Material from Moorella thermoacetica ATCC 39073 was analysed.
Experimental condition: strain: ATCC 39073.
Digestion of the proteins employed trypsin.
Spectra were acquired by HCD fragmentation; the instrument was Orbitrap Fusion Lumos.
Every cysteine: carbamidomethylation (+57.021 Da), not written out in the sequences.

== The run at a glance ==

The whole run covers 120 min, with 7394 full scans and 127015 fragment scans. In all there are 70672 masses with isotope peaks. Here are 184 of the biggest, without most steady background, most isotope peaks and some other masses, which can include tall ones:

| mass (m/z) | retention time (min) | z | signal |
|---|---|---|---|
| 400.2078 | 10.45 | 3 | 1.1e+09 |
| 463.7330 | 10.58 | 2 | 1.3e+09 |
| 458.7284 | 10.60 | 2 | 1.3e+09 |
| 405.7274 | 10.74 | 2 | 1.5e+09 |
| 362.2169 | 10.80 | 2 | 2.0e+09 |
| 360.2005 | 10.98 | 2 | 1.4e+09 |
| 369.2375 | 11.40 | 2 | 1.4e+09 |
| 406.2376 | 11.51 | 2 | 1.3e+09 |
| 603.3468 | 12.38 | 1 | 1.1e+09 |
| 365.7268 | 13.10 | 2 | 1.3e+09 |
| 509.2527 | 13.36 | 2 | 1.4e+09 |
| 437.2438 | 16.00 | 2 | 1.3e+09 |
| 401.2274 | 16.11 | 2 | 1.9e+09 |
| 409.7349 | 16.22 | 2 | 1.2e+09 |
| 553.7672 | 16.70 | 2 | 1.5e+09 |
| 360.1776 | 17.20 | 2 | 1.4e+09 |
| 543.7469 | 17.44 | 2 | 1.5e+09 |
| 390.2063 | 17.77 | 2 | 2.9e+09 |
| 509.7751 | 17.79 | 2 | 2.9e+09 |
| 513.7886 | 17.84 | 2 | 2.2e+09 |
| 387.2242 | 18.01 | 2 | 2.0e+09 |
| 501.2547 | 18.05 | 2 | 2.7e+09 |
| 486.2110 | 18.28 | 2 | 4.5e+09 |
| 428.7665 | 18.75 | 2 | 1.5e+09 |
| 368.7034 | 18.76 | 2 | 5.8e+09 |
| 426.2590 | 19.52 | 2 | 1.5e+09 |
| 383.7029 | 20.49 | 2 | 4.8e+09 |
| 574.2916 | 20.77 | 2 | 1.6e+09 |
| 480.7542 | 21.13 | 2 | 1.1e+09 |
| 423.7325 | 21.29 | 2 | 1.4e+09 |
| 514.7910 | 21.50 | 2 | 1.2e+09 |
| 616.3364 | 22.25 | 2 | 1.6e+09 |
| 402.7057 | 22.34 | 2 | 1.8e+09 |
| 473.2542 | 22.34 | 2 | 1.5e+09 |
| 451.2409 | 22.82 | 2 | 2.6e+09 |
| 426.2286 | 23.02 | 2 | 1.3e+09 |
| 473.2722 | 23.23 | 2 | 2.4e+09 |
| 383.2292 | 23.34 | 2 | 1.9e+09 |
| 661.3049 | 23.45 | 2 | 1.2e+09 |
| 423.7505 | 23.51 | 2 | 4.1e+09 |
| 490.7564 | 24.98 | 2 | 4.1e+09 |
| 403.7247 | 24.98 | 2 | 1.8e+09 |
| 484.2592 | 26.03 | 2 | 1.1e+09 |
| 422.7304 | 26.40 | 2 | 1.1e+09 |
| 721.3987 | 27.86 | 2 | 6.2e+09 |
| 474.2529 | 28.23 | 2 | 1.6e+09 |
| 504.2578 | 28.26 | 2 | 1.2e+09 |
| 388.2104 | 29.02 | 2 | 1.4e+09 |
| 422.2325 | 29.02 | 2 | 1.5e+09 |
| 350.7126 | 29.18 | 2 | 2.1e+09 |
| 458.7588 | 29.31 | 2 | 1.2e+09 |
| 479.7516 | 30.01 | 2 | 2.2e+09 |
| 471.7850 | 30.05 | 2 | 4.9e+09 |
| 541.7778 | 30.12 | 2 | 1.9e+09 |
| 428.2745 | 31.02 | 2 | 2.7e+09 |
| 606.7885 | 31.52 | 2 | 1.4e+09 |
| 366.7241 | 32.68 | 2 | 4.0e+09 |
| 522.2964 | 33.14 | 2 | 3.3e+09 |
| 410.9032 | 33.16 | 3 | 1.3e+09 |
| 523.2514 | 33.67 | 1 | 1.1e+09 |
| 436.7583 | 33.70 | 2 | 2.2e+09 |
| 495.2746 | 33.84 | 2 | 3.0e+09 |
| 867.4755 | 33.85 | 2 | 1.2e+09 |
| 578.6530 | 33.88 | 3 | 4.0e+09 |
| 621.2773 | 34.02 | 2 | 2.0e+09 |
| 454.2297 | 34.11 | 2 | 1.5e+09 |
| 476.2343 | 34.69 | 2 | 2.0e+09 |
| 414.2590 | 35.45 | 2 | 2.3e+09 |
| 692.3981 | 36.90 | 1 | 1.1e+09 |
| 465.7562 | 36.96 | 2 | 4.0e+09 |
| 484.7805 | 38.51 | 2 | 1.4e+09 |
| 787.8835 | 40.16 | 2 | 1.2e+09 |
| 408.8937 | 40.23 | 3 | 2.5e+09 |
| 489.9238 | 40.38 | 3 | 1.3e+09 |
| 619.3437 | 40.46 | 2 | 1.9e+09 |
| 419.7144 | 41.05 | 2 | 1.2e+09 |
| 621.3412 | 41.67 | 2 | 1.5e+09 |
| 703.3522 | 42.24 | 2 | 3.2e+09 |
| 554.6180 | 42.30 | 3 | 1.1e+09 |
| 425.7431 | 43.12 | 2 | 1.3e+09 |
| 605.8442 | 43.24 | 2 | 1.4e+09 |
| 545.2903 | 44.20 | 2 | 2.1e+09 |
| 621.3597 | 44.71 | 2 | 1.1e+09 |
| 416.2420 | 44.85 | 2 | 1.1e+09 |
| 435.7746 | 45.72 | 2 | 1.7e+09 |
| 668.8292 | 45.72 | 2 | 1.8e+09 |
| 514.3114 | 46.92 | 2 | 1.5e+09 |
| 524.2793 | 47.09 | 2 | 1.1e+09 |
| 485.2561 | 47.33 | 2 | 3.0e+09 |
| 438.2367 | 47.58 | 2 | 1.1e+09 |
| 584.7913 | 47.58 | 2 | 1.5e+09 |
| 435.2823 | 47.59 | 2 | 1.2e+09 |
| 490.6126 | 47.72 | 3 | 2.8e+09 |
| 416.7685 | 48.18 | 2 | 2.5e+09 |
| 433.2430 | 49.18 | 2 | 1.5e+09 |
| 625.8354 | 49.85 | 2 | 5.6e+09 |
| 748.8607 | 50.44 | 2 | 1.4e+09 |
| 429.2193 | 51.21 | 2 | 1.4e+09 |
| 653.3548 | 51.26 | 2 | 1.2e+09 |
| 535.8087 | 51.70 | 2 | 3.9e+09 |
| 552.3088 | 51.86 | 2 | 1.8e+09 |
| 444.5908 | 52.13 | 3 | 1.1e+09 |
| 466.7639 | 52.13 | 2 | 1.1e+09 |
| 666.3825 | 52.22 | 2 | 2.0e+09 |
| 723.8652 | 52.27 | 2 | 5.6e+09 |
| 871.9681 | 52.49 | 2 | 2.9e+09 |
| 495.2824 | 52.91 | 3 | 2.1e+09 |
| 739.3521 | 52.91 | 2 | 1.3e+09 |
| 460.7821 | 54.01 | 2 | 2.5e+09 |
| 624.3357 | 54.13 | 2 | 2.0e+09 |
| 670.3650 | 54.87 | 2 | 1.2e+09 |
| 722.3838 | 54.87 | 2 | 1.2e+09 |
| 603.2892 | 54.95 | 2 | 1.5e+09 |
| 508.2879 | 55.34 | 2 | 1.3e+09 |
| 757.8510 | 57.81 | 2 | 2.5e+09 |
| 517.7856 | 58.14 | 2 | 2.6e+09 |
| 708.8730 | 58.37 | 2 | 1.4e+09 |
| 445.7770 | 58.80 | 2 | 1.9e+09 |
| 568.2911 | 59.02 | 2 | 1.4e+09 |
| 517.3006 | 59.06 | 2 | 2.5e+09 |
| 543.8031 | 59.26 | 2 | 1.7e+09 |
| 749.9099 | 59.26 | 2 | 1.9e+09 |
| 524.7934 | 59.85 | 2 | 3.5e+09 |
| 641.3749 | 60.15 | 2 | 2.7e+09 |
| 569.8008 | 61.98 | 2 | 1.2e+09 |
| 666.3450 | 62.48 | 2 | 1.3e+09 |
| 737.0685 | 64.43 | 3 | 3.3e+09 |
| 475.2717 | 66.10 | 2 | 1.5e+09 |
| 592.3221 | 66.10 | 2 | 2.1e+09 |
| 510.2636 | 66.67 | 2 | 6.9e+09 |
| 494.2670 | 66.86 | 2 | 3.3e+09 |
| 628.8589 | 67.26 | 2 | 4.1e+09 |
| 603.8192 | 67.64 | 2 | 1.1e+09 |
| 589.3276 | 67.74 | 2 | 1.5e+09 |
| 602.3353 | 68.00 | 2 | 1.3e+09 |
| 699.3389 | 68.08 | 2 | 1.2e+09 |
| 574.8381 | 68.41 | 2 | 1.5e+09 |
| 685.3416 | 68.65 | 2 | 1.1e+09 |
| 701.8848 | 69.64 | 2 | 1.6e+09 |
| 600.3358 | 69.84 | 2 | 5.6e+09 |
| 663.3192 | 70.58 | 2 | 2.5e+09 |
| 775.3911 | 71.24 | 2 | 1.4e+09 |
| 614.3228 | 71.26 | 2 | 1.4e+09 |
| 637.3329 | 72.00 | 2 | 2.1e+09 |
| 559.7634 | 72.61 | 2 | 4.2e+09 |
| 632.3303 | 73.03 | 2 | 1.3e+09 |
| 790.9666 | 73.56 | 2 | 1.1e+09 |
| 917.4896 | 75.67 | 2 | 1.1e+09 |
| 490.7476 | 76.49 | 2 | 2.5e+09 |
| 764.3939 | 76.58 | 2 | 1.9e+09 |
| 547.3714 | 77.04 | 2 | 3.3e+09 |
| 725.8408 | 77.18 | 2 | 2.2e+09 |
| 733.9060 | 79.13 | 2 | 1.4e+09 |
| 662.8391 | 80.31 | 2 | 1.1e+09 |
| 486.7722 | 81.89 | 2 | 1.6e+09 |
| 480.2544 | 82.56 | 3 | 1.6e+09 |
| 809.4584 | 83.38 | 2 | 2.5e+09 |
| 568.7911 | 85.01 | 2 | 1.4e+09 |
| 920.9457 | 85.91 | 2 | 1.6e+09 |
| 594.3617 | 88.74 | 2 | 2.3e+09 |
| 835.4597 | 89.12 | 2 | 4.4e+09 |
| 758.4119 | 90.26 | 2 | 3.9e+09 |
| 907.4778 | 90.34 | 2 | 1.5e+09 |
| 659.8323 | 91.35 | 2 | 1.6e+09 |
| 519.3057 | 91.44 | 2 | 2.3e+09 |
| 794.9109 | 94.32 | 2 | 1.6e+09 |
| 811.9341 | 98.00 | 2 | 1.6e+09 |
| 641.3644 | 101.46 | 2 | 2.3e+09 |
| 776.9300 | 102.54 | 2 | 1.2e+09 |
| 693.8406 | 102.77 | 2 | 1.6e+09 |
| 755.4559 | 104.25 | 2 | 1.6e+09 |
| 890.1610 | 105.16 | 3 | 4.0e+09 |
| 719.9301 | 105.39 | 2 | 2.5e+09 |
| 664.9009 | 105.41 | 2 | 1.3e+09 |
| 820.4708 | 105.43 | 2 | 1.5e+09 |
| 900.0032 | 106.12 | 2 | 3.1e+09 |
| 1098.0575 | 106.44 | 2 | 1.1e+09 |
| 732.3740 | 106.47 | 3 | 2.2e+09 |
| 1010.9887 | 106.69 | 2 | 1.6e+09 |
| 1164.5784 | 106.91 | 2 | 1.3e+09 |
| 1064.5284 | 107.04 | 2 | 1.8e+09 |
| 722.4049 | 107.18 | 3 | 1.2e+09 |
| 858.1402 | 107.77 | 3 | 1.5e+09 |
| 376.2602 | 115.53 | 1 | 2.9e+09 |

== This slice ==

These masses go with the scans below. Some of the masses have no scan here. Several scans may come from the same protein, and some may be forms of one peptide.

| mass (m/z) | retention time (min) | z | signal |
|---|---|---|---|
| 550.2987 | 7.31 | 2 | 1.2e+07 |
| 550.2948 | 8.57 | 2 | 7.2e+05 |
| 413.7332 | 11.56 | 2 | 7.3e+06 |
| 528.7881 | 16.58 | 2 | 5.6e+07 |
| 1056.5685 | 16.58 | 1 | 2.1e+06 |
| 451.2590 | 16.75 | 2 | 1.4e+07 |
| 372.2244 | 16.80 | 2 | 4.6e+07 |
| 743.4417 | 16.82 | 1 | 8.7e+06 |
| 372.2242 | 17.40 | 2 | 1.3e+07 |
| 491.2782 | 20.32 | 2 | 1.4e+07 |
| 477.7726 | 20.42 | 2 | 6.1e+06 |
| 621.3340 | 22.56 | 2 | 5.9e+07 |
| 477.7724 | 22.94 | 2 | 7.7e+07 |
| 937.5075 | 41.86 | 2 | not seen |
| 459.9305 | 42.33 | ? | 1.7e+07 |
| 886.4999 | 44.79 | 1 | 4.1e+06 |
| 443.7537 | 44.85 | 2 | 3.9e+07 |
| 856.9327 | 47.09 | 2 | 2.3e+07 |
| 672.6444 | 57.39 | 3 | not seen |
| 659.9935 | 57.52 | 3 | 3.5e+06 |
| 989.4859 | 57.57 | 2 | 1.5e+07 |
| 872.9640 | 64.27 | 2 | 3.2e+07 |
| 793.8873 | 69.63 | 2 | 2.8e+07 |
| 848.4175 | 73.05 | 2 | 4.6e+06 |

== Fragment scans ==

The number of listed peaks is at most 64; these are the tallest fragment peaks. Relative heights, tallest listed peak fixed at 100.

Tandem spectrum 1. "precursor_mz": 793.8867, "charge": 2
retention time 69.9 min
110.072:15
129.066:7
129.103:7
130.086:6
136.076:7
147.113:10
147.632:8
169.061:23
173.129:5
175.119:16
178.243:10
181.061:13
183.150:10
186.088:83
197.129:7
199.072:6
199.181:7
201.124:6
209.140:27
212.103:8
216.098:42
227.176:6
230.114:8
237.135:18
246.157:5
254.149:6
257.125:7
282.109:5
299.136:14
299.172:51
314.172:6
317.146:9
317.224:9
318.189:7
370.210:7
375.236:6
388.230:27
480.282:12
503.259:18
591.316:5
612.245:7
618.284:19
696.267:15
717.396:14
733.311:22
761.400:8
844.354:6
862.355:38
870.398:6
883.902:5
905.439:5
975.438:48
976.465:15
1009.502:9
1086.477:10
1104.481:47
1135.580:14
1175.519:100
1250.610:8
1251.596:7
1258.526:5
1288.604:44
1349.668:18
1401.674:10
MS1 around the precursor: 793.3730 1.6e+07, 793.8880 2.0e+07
Best candidate: GQIIAELEDDDAAAR
Estimated confidence: secure
Not ruled out: none
From: Secretion protein HlyD (Moth_2370, Q2RFY7)
Identified fragments: 169.06 b2-17; 175.12 y1; 186.09 b2; 199.18 internal II-28; 227.18 internal II; 246.16 y2; 299.17 b3; 314.17 internal IAE; 388.23 y4; 503.26 y5; 618.28 y6; 733.31 y7; 862.36 y8; 975.44 y9; 1086.48 y10-18; 1104.48 y10; 1175.52 y11; 1288.60 y12

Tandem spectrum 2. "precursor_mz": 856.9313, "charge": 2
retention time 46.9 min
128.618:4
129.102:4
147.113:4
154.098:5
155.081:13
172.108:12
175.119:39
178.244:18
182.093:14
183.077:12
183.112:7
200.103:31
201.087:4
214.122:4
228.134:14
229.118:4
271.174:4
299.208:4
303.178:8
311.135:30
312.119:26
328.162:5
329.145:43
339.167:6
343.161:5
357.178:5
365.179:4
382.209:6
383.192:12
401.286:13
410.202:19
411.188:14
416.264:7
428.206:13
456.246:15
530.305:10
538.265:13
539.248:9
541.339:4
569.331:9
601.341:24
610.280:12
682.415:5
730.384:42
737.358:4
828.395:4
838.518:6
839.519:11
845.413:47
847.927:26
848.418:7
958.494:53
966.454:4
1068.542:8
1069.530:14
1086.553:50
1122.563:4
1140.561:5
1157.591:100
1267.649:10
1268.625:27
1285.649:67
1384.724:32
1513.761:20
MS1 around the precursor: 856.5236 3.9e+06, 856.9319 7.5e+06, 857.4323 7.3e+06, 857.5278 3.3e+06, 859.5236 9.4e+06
Best candidate: QAEVQAQLDEANLQR
Estimated confidence: secure
Not ruled out: none
From: Secretion protein HlyD (Moth_2370, Q2RFY7)
Identified fragments: 172.11 a2; 175.12 y1; 182.09 b2-18; 183.08 b2-17; 200.10 b2; 201.09 internal AE; 228.13 internal VQ; 229.12 internal EV; 303.18 y2; 311.14 b3-18; 312.12 b3-17; 328.16 internal QAQ; 329.15 b3; 339.17 internal EVQ-18; 357.18 internal EVQ; 410.20 b4-18; 411.19 b4-17; 416.26 y3; 530.31 y4; 538.27 b5-18; 539.25 b5-17; 601.34 y5; 610.28 b6-17; 730.38 y6; 737.36 b7-18; 845.41 y7; 847.93 prec-18^2; 848.42 prec-17^2; 958.49 y8; 966.45 b9-17; 1068.54 y9-18; 1069.53 y9-17; 1086.55 y9; 1140.56 y10-17; 1157.59 y10; 1267.65 y11-18; 1268.63 y11-17; 1285.65 y11; 1384.72 y12; 1513.76 y13

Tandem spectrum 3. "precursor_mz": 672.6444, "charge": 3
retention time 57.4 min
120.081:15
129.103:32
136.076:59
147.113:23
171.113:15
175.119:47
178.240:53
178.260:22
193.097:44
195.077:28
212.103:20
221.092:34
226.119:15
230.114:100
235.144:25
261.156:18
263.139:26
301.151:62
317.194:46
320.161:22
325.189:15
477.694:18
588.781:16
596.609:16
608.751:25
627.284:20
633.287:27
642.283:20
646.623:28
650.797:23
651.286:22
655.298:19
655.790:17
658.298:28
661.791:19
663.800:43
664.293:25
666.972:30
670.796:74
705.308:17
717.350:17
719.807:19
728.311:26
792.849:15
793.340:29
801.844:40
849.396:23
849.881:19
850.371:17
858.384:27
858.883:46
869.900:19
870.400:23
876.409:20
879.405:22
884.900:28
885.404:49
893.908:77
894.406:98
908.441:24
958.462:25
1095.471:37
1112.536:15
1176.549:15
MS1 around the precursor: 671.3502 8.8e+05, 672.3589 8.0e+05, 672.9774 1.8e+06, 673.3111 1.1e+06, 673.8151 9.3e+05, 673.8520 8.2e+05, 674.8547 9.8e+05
Best candidate: TQALFDSGAASQQQLDAAR with a potassium ion in place of a proton (+37.956 Da); the site is not settled
Estimated confidence: uncertain
Not ruled out: none
From: Secretion protein HlyD (Moth_2370, Q2RFY7), if the peptide is right
Identified fragments: 120.08 immonium F; 175.12 y1; 212.10 b2-18; 230.11 b2; 301.15 b3; 317.19 y3; 627.28 y12^2; 661.79 y13-18^2; 666.97 prec-17^3; 670.80 y13^2; 719.81 y14-17^2; 728.31 y14^2; 792.85 y15-18^2; 793.34 y15-17^2; 801.84 y15^2; 849.40 y16-18^2; 849.88 y16-17^2; 858.38 y16^2; 858.88 y16^2 isotope; 884.90 y17-18^2; 885.40 y17-17^2; 893.91 y17^2; 894.41 y17^2 isotope

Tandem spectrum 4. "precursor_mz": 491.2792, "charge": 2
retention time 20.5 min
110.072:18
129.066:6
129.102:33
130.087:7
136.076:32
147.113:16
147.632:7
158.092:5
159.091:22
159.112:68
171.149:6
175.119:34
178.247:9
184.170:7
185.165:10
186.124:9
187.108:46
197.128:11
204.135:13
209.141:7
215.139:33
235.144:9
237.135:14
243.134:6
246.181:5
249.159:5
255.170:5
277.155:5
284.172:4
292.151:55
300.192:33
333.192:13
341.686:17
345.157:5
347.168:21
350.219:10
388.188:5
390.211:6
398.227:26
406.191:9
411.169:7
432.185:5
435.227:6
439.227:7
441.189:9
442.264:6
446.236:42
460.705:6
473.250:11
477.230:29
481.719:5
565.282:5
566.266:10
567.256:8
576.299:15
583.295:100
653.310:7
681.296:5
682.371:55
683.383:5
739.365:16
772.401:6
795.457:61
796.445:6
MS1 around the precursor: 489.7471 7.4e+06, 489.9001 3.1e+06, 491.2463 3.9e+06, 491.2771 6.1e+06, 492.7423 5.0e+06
Best candidate: SVLVHVGDR
Estimated confidence: secure
Not ruled out: none
From: Secretion protein HlyD (Moth_2370, Q2RFY7)
Identified fragments: 110.07 immonium H; 158.09 y1-17; 159.11 a2; 175.12 y1; 187.11 b2; 209.14 internal VH-28; 237.14 internal VH; 292.15 y5^2; 300.19 b3; 341.69 y6^2; 347.17 y3; 350.22 internal LVH; 398.23 y7^2; 446.24 y4; 565.28 y5-18; 566.27 y5-17; 583.30 y5
Probable second peptide in the scan: EIYVASDGK [z=2] - 147.11 y1; 204.14 y2; 243.13 b2; 406.19 y4; 477.23 y5; 576.30 b5; 739.37 y7

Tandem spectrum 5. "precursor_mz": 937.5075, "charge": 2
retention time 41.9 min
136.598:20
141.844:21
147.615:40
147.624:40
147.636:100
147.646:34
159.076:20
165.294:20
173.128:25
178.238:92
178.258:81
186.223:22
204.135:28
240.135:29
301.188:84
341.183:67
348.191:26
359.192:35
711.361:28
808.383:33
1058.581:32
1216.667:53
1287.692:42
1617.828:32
Best candidate: VTGTVQAGTTVNVTAATPGK as its M+1 isotope
Estimated confidence: probable
Not ruled out: none
From: Secretion protein HlyD (Moth_2370, Q2RFY7)
Identified fragments: 173.13 a2; 204.14 y2; 240.14 b3-18; 301.19 y3; 341.18 b4-18; 359.19 b4; 1058.58 y11; 1216.67 y13; 1287.69 y14

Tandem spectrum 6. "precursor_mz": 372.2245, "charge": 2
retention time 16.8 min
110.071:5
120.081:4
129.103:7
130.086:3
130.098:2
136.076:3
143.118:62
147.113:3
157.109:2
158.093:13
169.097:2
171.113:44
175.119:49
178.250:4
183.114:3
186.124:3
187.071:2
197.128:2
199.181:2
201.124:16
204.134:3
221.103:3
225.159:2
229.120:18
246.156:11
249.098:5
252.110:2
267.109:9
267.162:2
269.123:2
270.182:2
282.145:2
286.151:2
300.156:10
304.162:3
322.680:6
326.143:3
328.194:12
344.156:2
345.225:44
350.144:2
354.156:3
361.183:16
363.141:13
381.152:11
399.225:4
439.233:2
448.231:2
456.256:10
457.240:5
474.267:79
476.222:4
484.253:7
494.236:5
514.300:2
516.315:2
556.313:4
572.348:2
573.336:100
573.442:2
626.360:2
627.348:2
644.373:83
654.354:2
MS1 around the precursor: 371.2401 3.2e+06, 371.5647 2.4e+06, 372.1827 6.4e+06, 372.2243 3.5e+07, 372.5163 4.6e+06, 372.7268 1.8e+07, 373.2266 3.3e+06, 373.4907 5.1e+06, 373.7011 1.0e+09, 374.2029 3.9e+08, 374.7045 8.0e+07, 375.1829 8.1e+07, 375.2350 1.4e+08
Best candidate: VAVEVAR
Estimated confidence: secure
Not ruled out: none
From: Secretion protein HlyD (Moth_2370, Q2RFY7)
Identified fragments: 143.12 a2; 157.11 y1-18; 158.09 y1-17; 171.11 b2; 175.12 y1; 201.12 internal VE-28; 229.12 internal VE; 246.16 y2; 270.18 b3; 282.15 internal AVE-18; 300.16 internal AVE; 345.23 y3; 399.23 b4; 456.26 y4-18; 457.24 y4-17; 474.27 y4; 556.31 y5-17; 573.34 y5; 626.36 y6-18; 627.35 y6-17; 644.37 y6

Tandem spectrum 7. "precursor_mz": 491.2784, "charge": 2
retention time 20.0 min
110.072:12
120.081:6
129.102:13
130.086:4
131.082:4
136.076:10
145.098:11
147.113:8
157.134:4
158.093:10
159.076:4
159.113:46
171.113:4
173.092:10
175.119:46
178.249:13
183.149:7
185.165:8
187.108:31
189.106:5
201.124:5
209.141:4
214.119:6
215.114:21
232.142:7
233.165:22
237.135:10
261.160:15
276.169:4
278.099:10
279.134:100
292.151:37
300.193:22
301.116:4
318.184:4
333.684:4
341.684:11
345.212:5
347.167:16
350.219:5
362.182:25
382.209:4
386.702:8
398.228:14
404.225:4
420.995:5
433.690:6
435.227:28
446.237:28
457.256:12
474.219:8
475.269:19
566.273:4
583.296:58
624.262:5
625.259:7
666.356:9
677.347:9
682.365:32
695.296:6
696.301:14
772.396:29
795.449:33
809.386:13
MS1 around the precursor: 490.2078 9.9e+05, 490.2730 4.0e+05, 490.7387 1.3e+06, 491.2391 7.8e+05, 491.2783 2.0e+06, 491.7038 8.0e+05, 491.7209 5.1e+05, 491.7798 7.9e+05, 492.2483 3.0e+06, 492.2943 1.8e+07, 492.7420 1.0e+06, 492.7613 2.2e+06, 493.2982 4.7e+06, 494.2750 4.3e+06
Same precursor as scan 4 and at about the same time. The peaks in common include that scan's b3, y1, y3, y4, y5, y5^2, y6^2 and y7^2.
Best candidate: SVLVHVGDR
Estimated confidence: secure
Not ruled out: none
From: Secretion protein HlyD (Moth_2370, Q2RFY7)
Identified fragments: 110.07 immonium H; 158.09 y1-17; 159.11 a2; 175.12 y1; 187.11 b2; 209.14 internal VH-28; 237.14 internal VH; 292.15 y5^2; 300.19 b3; 341.68 y6^2; 347.17 y3; 350.22 internal LVH; 398.23 y7^2; 404.23 b8^2; 446.24 y4; 566.27 y5-17; 583.30 y5; 682.37 y6; 795.45 y7

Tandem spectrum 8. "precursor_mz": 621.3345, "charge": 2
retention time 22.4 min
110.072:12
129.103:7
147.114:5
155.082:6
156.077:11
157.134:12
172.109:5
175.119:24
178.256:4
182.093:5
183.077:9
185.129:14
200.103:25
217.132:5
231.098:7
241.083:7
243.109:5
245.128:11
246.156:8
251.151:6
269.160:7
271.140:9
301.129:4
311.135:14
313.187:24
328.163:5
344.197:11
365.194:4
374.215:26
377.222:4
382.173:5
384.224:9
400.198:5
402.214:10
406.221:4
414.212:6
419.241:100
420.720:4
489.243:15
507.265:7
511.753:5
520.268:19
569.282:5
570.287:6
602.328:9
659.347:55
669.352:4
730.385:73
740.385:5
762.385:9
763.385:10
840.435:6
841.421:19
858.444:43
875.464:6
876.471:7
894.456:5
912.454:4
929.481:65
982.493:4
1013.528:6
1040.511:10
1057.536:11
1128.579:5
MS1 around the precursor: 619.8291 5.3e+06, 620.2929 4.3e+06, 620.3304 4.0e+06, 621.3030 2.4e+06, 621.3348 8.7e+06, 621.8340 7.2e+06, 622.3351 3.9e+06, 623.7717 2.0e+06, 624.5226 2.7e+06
Best candidate: LAQAQAGLDQAR
Estimated confidence: secure
Not ruled out: none
From: Secretion protein HlyD (Moth_2370, Q2RFY7)
Identified fragments: 157.13 a2; 172.11 internal AQ-28; 175.12 y1; 185.13 b2; 200.10 internal AQ; 246.16 y2; 271.14 internal AQA; 313.19 b3; 328.16 internal QAQ; 374.22 y3; 384.22 b4; 420.72 y8-18^2; 489.24 y4; 520.27 y10-18^2; 602.33 y5; 659.35 y6; 730.39 y7; 840.44 y8-18; 841.42 y8-17; 858.44 y8; 912.45 y9-17; 929.48 y9; 1040.51 y10-17; 1057.54 y10; 1128.58 y11

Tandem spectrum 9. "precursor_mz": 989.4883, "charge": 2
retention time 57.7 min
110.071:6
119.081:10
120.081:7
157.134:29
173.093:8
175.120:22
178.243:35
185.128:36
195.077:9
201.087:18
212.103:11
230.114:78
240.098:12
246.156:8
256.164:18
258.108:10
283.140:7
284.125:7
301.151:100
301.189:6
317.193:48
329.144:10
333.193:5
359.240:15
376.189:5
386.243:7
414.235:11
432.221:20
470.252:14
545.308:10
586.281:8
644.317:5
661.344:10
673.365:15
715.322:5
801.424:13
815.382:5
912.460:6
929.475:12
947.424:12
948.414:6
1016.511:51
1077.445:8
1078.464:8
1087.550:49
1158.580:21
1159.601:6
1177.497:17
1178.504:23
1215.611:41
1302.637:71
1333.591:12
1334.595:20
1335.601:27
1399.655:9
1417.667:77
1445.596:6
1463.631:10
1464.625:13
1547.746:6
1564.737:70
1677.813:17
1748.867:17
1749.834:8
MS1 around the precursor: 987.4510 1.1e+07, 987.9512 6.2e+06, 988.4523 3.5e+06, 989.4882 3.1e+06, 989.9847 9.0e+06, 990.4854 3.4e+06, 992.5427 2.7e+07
Best candidate: TQALFDSGAASQQQLDAAR
Estimated confidence: secure
Not ruled out: none
From: Secretion protein HlyD (Moth_2370, Q2RFY7)
Identified fragments: 120.08 immonium F; 157.13 internal AL-28; 175.12 y1; 185.13 internal AL; 212.10 b2-18; 230.11 b2; 246.16 y2; 258.11 internal DAA; 283.14 b3-18; 284.13 b3-17; 301.15 b3; 317.19 y3; 376.19 internal LFD; 386.24 a4; 414.24 b4; 432.22 y4; 545.31 y5; 673.37 y6; 801.42 y7; 912.46 y8-17; 929.48 y8; 1016.51 y9; 1087.55 y10; 1158.58 y11; 1215.61 y12; 1302.64 y13; 1399.66 y14-18; 1417.67 y14; 1564.74 y15; 1677.81 y16; 1748.87 y17

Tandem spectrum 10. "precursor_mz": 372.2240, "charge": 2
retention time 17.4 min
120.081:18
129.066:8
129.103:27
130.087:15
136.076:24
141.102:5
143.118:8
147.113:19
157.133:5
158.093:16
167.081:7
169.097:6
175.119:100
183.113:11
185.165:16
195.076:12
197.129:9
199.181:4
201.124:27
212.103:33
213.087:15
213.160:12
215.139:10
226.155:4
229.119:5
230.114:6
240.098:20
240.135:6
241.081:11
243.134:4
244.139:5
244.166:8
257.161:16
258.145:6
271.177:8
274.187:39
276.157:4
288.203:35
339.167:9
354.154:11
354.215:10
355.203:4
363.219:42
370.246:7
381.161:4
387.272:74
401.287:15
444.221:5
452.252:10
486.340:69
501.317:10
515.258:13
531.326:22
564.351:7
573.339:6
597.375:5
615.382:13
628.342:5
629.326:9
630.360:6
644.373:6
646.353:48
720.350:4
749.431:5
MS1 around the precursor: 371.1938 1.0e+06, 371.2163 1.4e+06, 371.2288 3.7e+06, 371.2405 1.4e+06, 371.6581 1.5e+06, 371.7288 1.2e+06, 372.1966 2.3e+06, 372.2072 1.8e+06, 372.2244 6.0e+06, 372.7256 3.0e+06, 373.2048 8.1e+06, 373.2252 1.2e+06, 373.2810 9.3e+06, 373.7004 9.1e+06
Same precursor as scan 6. The peaks in common include scan 6's y1, y5 and y6.
Best candidate: VAVEVAR
Estimated confidence: favoured
Not ruled out: GADLVIR (outside chance)
From: Secretion protein HlyD (Moth_2370, Q2RFY7), if the peptide is right
Identified fragments under the best match: 143.12 a2; 158.09 y1-17; 175.12 y1; 363.22 prec-18^2; 573.34 y5; 644.37 y6

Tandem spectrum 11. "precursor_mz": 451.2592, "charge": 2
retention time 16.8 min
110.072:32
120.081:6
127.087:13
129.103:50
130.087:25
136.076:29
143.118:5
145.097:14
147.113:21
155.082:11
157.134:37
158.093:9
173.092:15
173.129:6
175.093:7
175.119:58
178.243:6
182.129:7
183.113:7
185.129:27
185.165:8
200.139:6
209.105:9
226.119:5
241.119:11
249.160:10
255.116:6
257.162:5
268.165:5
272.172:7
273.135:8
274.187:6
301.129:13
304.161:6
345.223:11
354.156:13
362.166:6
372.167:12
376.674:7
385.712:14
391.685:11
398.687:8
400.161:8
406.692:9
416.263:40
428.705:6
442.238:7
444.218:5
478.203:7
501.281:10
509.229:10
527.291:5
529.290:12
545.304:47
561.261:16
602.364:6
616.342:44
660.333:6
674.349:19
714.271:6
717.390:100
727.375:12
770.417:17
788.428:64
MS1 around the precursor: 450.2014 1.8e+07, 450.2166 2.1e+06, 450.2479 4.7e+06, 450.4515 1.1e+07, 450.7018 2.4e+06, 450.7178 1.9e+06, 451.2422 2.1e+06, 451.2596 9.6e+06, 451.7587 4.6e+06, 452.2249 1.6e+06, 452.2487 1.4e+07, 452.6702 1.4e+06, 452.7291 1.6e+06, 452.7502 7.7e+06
Best candidate: IATAEAAVR
Estimated confidence: secure
Not ruled out: none
From: Secretion protein HlyD (Moth_2370, Q2RFY7)
Identified fragments: 145.10 internal AT-28; 155.08 internal AT-18; 157.13 a2; 158.09 y1-17; 173.09 internal AT; 175.12 y1; 185.13 b2; 257.16 y2-17; 268.17 b3-18; 274.19 y2; 345.22 y3; 385.71 y8-18^2; 416.26 y4; 527.29 y5-18; 545.30 y5; 616.34 y6; 717.39 y7; 770.42 y8-18; 788.43 y8

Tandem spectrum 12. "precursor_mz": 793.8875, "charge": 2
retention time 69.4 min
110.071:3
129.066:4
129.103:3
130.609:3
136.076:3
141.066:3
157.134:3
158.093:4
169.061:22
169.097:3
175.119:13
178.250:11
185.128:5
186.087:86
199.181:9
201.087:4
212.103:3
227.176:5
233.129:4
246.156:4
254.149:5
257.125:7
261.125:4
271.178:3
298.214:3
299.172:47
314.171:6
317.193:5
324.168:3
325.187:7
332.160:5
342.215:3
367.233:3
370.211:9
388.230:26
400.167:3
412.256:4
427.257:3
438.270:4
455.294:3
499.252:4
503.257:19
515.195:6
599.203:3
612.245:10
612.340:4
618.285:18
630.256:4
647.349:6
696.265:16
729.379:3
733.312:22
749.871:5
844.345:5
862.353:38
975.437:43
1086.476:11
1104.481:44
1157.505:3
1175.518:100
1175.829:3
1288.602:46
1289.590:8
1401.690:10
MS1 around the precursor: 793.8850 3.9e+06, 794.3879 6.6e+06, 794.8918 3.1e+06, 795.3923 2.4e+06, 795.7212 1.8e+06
Same precursor as scan 1 and at about the same time. The peaks in common include scan 1's y5, y6, y7, y8, y9, y10, y11 and y12.
Best candidate: GQIIAELEDDDAAAR
Estimated confidence: secure
Not ruled out: none
From: Secretion protein HlyD (Moth_2370, Q2RFY7)
Identified fragments: 157.13 internal IA-28; 158.09 a2; 169.06 b2-17; 175.12 y1; 185.13 internal IA; 186.09 b2; 199.18 internal II-28; 201.09 internal AE; 227.18 internal II; 246.16 y2; 271.18 a3; 298.21 internal IIA; 299.17 b3; 314.17 internal IAE; 317.19 y3; 388.23 y4; 412.26 b4; 427.26 internal IIAE; 503.26 y5; 612.34 b6; 618.29 y6; 733.31 y7; 844.35 y8-18; 862.35 y8; 975.44 y9; 1086.48 y10-18; 1104.48 y10; 1157.51 y11-18; 1175.52 y11; 1288.60 y12; 1401.69 y13

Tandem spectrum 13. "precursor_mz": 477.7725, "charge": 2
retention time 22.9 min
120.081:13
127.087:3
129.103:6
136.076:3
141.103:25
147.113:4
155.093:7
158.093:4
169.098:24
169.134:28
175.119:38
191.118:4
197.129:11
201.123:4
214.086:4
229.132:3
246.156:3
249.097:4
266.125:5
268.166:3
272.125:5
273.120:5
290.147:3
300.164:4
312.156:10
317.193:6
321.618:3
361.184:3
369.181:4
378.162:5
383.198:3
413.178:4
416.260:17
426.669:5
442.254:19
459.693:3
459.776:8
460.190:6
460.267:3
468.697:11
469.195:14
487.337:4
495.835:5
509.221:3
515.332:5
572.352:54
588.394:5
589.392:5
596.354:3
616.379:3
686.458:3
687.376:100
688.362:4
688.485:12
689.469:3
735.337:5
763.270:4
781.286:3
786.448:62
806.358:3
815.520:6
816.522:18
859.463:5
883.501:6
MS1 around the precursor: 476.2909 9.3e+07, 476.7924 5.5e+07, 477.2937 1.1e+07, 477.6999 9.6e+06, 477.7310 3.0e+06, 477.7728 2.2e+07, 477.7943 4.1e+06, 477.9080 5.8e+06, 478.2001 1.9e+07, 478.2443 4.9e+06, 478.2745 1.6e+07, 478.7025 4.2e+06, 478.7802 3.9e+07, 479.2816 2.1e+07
Best candidate: APVDGVVAAR
Estimated confidence: secure
Not ruled out: none
From: Secretion protein HlyD (Moth_2370, Q2RFY7)
Identified fragments: 141.10 a2; 158.09 y1-17; 169.10 b2; 169.13 internal PV-28; 175.12 y1; 197.13 internal PV; 229.13 y2-17; 246.16 y2; 268.17 b3; 272.13 internal VDG; 300.16 y3-17; 312.16 internal PVD; 317.19 y3; 369.18 internal PVDG; 383.20 b4; 416.26 y4; 442.25 y9^2; 515.33 y5; 572.35 y6; 687.38 y7; 786.45 y8; 883.50 y9

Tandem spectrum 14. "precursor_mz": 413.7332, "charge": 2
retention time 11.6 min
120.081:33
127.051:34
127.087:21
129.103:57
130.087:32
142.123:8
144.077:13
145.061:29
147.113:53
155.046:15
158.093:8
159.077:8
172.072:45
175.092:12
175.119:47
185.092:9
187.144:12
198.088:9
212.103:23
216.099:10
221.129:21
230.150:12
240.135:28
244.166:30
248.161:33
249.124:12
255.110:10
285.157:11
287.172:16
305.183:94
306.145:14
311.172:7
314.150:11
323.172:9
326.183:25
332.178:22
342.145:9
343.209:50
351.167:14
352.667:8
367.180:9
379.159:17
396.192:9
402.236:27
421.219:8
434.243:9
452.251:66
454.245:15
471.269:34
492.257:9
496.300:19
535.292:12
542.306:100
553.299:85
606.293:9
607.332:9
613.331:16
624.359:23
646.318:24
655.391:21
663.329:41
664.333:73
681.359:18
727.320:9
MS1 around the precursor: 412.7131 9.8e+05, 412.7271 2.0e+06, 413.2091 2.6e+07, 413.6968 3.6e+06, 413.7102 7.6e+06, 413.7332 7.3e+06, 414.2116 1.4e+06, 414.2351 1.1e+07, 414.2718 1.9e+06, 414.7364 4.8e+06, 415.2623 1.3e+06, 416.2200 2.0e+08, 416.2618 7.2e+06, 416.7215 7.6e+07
Best candidate: GNIAQPAR
Estimated confidence: probable
Not ruled out: none
From: Secretion protein HlyD (Moth_2370, Q2RFY7)
Identified fragments: 144.08 a2; 155.05 b2-17; 158.09 y1-17; 172.07 b2; 175.12 y1; 285.16 b3; 326.18 y3-17; 343.21 y3; 454.25 y4-17; 471.27 y4; 542.31 y5; 655.39 y6
Probable second peptide in the scan: GSQTFGTK [z=2] - 145.06 b2; 147.11 y1; 248.16 y2; 305.18 y3; 452.25 y4; 553.30 y5; 681.36 y6

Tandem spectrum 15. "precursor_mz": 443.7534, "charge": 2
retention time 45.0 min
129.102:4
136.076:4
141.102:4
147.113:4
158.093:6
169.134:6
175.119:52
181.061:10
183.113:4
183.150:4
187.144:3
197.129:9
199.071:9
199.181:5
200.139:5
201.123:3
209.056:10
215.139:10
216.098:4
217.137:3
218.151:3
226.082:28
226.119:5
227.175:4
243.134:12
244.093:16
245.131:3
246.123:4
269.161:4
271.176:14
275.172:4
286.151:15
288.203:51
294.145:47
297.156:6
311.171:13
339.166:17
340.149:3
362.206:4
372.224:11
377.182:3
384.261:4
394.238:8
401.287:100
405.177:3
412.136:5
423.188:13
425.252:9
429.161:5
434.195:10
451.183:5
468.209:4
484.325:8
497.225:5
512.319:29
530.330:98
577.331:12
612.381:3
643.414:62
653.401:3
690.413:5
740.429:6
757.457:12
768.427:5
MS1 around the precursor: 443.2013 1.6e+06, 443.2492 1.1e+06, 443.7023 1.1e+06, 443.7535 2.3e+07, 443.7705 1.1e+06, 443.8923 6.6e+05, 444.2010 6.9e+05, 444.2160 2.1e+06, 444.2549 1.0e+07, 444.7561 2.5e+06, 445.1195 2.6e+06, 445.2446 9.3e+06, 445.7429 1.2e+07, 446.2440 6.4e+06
Best candidate: ENLEILR
Estimated confidence: secure
Not ruled out: none
From: Secretion protein HlyD (Moth_2370, Q2RFY7)
Identified fragments: 158.09 y1-17; 175.12 y1; 199.18 internal IL-28; 215.14 internal LE-28; 216.10 a2; 226.08 b2-18; 227.18 internal IL; 243.13 internal LE; 244.09 b2; 271.18 y2-17; 288.20 y2; 339.17 b3-18; 340.15 b3-17; 384.26 y3-17; 401.29 y3; 468.21 b4-18; 512.32 y4-18; 530.33 y4; 643.41 y5; 740.43 y6-17; 757.46 y6

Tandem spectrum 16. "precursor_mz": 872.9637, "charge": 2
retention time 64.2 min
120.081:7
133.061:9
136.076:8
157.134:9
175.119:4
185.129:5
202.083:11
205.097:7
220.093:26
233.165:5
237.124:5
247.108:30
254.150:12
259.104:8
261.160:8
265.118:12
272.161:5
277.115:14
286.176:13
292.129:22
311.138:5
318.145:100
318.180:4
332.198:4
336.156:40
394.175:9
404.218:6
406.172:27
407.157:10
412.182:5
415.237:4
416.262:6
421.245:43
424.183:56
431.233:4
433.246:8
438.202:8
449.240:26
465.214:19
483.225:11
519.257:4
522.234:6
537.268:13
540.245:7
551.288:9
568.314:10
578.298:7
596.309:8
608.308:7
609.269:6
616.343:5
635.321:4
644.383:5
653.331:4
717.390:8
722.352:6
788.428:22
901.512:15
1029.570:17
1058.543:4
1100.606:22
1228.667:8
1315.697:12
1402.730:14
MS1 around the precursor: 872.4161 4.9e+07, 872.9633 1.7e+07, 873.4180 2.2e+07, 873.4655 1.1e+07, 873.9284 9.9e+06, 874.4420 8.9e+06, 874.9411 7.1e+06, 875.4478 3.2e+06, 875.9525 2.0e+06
Against scan 11, this peptide measures about 843.41 Da heavier. The peaks in common include that scan's y1, y4, y6, y7 and y8.
Best candidate: ASLASSQAQIATAEAAVR
Estimated confidence: secure
Not ruled out: none
From: Secretion protein HlyD (Moth_2370, Q2RFY7)
Identified fragments: 175.12 y1; 254.15 b3-18; 272.16 b3; 416.26 y4; 616.34 y6; 717.39 y7; 788.43 y8; 901.51 y9; 1029.57 y10; 1100.61 y11; 1228.67 y12; 1315.70 y13; 1402.73 y14

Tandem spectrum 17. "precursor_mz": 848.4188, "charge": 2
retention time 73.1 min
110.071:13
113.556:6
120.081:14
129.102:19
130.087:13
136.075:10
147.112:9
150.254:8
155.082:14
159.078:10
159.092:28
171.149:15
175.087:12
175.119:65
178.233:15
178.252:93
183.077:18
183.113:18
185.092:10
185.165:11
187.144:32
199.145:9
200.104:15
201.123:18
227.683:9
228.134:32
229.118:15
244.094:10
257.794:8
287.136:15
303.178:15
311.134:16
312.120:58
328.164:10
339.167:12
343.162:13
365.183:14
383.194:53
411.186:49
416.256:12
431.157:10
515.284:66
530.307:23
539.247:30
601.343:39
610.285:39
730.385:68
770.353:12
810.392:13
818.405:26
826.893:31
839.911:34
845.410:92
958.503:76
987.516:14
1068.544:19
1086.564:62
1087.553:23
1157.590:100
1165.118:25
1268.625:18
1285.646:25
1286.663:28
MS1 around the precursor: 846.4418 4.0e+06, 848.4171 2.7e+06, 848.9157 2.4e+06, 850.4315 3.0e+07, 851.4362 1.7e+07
Compared with scan 2, the neutral mass is about 17.02 Da lighter. The peaks in common include scan 2's y4, y5, y6, y7, y8, y9, y10 and y11. Moved by the same mass: that scan's b2 to 183.08, b3 to 312.12.
Best candidate: [-17.0265]-QAEVQAQLDEANLQR
Estimated confidence: secure
Not ruled out: none
From: Secretion protein HlyD (Moth_2370, Q2RFY7)
Identified fragments: 155.08 a2; 175.12 y1; 183.08 b2; 200.10 internal QA; 201.12 internal EV-28; 228.13 internal VQ; 229.12 internal EV; 303.18 y2; 312.12 b3; 328.16 internal QAQ; 383.19 a4; 411.19 b4; 416.26 y3; 530.31 y4; 539.25 b5; 601.34 y5; 610.29 b6; 730.39 y6; 839.91 prec-17^2; 845.41 y7; 958.50 y8; 1068.54 y9-18; 1086.56 y9; 1157.59 y10; 1268.63 y11-17; 1285.65 y11

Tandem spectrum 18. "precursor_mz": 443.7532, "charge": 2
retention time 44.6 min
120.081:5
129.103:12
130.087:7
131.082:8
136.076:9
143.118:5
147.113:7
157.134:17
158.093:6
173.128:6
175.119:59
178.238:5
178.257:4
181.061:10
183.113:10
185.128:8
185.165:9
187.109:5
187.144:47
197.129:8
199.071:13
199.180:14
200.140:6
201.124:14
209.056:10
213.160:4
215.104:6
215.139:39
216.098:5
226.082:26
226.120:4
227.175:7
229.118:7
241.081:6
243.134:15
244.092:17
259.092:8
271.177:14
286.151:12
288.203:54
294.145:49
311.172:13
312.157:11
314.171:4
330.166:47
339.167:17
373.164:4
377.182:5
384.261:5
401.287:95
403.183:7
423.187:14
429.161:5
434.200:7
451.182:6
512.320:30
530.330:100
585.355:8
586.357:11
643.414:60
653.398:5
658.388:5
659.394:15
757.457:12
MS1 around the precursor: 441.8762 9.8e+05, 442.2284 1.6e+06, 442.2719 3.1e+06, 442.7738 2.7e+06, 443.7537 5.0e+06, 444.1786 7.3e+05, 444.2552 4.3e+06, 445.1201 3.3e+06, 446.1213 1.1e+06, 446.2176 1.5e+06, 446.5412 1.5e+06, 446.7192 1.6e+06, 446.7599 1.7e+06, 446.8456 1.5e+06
The same precursor as scan 15 and at about the same time. Recurring here: scan 15's b2, y1, y2, y3, y4, y5 and y6.
Best candidate: ENLEILR
Estimated confidence: secure
Not ruled out: none
From: Secretion protein HlyD (Moth_2370, Q2RFY7)
Identified fragments: 158.09 y1-17; 175.12 y1; 199.18 internal IL-28; 215.14 internal LE-28; 216.10 a2; 226.08 b2-18; 227.18 internal IL; 243.13 internal LE; 244.09 b2; 271.18 y2-17; 288.20 y2; 339.17 b3-18; 384.26 y3-17; 401.29 y3; 512.32 y4-18; 530.33 y4; 643.41 y5; 757.46 y6

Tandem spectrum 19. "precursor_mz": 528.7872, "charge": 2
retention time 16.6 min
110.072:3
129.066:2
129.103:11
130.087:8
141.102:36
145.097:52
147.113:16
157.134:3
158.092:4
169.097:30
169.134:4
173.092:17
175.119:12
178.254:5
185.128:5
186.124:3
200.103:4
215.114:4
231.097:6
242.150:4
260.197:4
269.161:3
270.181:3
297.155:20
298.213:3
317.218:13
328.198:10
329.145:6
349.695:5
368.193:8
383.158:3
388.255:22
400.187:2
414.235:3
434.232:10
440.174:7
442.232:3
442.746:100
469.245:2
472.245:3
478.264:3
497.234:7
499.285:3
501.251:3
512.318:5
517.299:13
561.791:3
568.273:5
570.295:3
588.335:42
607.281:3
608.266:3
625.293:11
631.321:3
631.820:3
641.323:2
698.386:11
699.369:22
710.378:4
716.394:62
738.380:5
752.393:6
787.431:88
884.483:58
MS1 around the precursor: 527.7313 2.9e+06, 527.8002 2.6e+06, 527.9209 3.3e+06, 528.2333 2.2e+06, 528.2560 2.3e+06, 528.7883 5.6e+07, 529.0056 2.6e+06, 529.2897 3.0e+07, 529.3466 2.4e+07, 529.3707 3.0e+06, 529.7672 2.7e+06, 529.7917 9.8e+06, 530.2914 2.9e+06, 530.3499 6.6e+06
Best candidate: TAPAQAEAGIK
Estimated confidence: secure
Not ruled out: none
From: Secretion protein HlyD (Moth_2370, Q2RFY7)
Identified fragments: 129.07 internal AG; 129.10 y1-18; 130.09 y1-17; 141.10 internal AP-28; 145.10 a2; 147.11 y1; 169.10 internal AP; 173.09 b2; 200.10 internal AQ; 242.15 a3; 260.20 y2; 297.16 internal PAQ; 317.22 y3; 329.15 internal QAE; 349.70 y7-18^2; 368.19 internal APAQ; 388.26 y4; 434.23 y9-17^2; 442.75 y9^2; 469.25 b5; 478.26 y10^2; 497.23 internal PAQAE; 499.29 y5-18; 517.30 y5; 568.27 internal PAQAEA; 588.34 y6; 698.39 y7-18; 699.37 y7-17; 716.39 y7; 787.43 y8; 884.48 y9

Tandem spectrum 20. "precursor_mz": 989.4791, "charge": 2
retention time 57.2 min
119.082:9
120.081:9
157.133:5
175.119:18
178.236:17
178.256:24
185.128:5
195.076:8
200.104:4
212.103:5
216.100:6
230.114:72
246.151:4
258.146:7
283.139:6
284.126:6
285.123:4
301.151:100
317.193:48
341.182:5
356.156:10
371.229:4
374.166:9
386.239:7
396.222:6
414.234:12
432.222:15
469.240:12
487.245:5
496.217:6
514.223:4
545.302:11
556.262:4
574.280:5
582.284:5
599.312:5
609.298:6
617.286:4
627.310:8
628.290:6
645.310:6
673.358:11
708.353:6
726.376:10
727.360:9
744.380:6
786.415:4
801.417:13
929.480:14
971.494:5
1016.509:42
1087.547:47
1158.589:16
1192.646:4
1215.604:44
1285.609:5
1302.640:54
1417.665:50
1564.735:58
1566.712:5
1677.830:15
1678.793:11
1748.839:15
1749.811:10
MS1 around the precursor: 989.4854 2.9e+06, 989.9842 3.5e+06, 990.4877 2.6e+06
Same precursor as scan 9. Shared peaks include scan 9's y10, y11, y12, y13, y14, y15, y16 and y17.
Best candidate: TQALFDSGAASQQQLDAAR
Estimated confidence: probable
Not ruled out: none
From: Secretion protein HlyD (Moth_2370, Q2RFY7)
Identified fragments: 120.08 immonium F; 157.13 internal AL-28; 175.12 y1; 185.13 internal AL; 200.10 internal QA; 212.10 b2-18; 216.10 internal SQ; 230.11 b2; 246.15 y2; 283.14 b3-18; 284.13 b3-17; 301.15 b3; 317.19 y3; 386.24 a4; 396.22 b4-18; 414.23 b4; 432.22 y4; 545.30 y5; 673.36 y6; 801.42 y7; 929.48 y8; 1016.51 y9; 1087.55 y10; 1158.59 y11; 1215.60 y12; 1285.61 y13-17; 1302.64 y13; 1417.67 y14; 1564.74 y15; 1677.83 y16; 1748.84 y17

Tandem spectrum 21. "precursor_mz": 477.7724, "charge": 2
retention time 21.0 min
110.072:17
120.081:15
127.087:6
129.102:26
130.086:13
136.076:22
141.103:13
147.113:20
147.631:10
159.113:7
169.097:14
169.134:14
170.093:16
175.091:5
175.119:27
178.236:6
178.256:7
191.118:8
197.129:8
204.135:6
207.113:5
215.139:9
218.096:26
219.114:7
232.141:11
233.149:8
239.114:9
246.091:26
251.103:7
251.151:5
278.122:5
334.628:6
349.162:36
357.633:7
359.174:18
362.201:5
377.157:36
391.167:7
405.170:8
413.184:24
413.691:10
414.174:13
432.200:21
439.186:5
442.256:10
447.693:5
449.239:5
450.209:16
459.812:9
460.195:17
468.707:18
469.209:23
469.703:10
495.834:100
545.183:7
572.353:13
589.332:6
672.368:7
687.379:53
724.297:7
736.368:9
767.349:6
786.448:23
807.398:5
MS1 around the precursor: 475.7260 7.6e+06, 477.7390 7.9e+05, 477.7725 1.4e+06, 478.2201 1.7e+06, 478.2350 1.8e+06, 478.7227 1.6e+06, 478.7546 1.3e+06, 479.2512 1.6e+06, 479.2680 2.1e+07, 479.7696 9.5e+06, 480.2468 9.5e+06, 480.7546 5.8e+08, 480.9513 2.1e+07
Same precursor as scan 13, but 2 min earlier. The peaks in common include that scan's b2, y1, y6, y7, y8 and y9^2.
Best candidate: APVDGVVAAR
Estimated confidence: secure
Not ruled out: none
From: Secretion protein HlyD (Moth_2370, Q2RFY7)
Identified fragments: 141.10 a2; 169.10 b2; 175.12 y1; 442.26 y9^2; 572.35 y6; 687.38 y7; 786.45 y8

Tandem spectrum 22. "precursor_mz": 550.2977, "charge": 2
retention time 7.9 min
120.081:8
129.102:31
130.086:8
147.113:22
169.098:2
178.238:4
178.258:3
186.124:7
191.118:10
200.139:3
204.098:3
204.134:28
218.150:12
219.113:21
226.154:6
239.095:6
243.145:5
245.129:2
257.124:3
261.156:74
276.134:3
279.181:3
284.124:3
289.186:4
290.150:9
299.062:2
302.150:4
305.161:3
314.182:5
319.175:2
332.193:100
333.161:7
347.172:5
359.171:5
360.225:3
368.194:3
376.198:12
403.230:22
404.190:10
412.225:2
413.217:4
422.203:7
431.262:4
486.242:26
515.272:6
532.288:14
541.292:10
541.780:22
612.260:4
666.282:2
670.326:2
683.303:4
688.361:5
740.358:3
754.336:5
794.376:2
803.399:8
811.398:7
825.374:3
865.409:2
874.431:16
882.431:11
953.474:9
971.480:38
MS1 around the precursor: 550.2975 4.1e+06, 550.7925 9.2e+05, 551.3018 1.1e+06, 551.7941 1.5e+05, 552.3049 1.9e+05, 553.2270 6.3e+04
Best candidate: KPADQEAAAAK
Estimated confidence: probable
Not ruled out: none
From: Secretion protein HlyD (Moth_2370, Q2RFY7)
Identified fragments: 129.10 y1-18; 130.09 y1-17; 147.11 y1; 200.14 y2-18; 218.15 y2; 226.15 b2; 279.18 b3-18; 284.12 internal PAD; 289.19 y3; 360.23 y4; 412.23 b4; 431.26 y5; 486.24 y10^2; 541.29 prec-18^2; 541.78 prec-17^2; 612.26 internal PADQEA; 688.36 y7; 740.36 b7; 794.38 b8-17; 803.40 y8; 811.40 b8; 865.41 b9-17; 874.43 y9; 882.43 b9; 953.47 b10; 971.48 y10

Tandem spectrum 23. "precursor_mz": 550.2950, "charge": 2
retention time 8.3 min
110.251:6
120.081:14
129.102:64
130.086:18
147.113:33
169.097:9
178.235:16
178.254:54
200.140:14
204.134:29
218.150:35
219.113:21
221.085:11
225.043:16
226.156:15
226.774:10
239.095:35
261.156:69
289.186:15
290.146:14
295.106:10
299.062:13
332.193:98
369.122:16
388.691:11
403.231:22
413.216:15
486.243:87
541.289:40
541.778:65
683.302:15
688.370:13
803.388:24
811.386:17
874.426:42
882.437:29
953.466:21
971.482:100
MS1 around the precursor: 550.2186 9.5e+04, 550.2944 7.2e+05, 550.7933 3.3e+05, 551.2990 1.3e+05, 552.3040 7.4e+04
The same precursor as scan 22 and at about the same time. Recurring here: scan 22's y1, y2, y3, y7, y8, y9, y10 and y10^2.
Best candidate: KPADQEAAAAK
Estimated confidence: probable
Not ruled out: none
From: Secretion protein HlyD (Moth_2370, Q2RFY7)
Identified fragments: 129.10 y1-18; 130.09 y1-17; 147.11 y1; 169.10 internal PA; 200.14 y2-18; 218.15 y2; 226.16 b2; 289.19 y3; 486.24 y10^2; 541.29 prec-18^2; 541.78 prec-17^2; 688.37 y7; 803.39 y8; 811.39 b8; 874.43 y9; 882.44 b9; 953.47 b10; 971.48 y10

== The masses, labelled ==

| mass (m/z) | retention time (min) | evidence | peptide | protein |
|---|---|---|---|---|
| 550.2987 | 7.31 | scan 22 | KPADQEAAAAK | Secretion protein HlyD (Q2RFY7) |
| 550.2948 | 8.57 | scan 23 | KPADQEAAAAK | Secretion protein HlyD (Q2RFY7) |
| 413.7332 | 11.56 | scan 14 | GNIAQPAR | Secretion protein HlyD (Q2RFY7) |
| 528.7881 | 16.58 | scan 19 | TAPAQAEAGIK | Secretion protein HlyD (Q2RFY7) |
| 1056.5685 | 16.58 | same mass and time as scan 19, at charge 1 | TAPAQAEAGIK | Secretion protein HlyD (Q2RFY7) |
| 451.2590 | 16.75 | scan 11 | IATAEAAVR | Secretion protein HlyD (Q2RFY7) |
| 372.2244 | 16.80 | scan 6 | VAVEVAR | Secretion protein HlyD (Q2RFY7) |
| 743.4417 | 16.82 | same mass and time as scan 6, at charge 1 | VAVEVAR | Secretion protein HlyD (Q2RFY7) |
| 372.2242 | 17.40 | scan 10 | VAVEVAR (uncertain) | Secretion protein HlyD (Q2RFY7), if the peptide is right |
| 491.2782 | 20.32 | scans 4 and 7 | SVLVHVGDR | Secretion protein HlyD (Q2RFY7) |
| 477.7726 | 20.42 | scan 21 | APVDGVVAAR | Secretion protein HlyD (Q2RFY7) |
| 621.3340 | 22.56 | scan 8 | LAQAQAGLDQAR | Secretion protein HlyD (Q2RFY7) |
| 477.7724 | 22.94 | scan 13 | APVDGVVAAR | Secretion protein HlyD (Q2RFY7) |
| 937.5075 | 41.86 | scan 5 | VTGTVQAGTTVNVTAATPGK as its M+1 isotope | Secretion protein HlyD (Q2RFY7) |
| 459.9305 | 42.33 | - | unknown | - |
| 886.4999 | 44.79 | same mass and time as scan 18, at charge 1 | ENLEILR | Secretion protein HlyD (Q2RFY7) |
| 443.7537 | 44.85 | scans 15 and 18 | ENLEILR | Secretion protein HlyD (Q2RFY7) |
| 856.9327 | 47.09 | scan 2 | QAEVQAQLDEANLQR | Secretion protein HlyD (Q2RFY7) |
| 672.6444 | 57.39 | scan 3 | TQALFDSGAASQQQLDAAR, carrying a potassium ion in place of a proton (+37.956 Da) at an undetermined site (only a guess) | Secretion protein HlyD (Q2RFY7), if the peptide is right |
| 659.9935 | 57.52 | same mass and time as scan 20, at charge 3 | TQALFDSGAASQQQLDAAR | Secretion protein HlyD (Q2RFY7) |
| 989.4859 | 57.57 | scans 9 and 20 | TQALFDSGAASQQQLDAAR | Secretion protein HlyD (Q2RFY7) |
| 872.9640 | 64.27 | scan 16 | ASLASSQAQIATAEAAVR | Secretion protein HlyD (Q2RFY7) |
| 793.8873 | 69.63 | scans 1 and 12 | GQIIAELEDDDAAAR | Secretion protein HlyD (Q2RFY7) |
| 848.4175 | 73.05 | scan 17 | [-17.0265]-QAEVQAQLDEANLQR | Secretion protein HlyD (Q2RFY7) |

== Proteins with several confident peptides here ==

- Scans 1, 2, 4, 5, 6, 7, 8, 9, 11, 12, 13, 14, 15, 16, 17, 18, 19, 20, 21, 22 and 23: 14 peptides of Secretion protein HlyD (Moth_2370, Q2RFY7). These scans cover residues 26-43, 47-74, 77-85, 89-126, 134-167, 175-181, 189-206 and 219-228 of its 405 residues. Scans 3 and 10 may belong here too.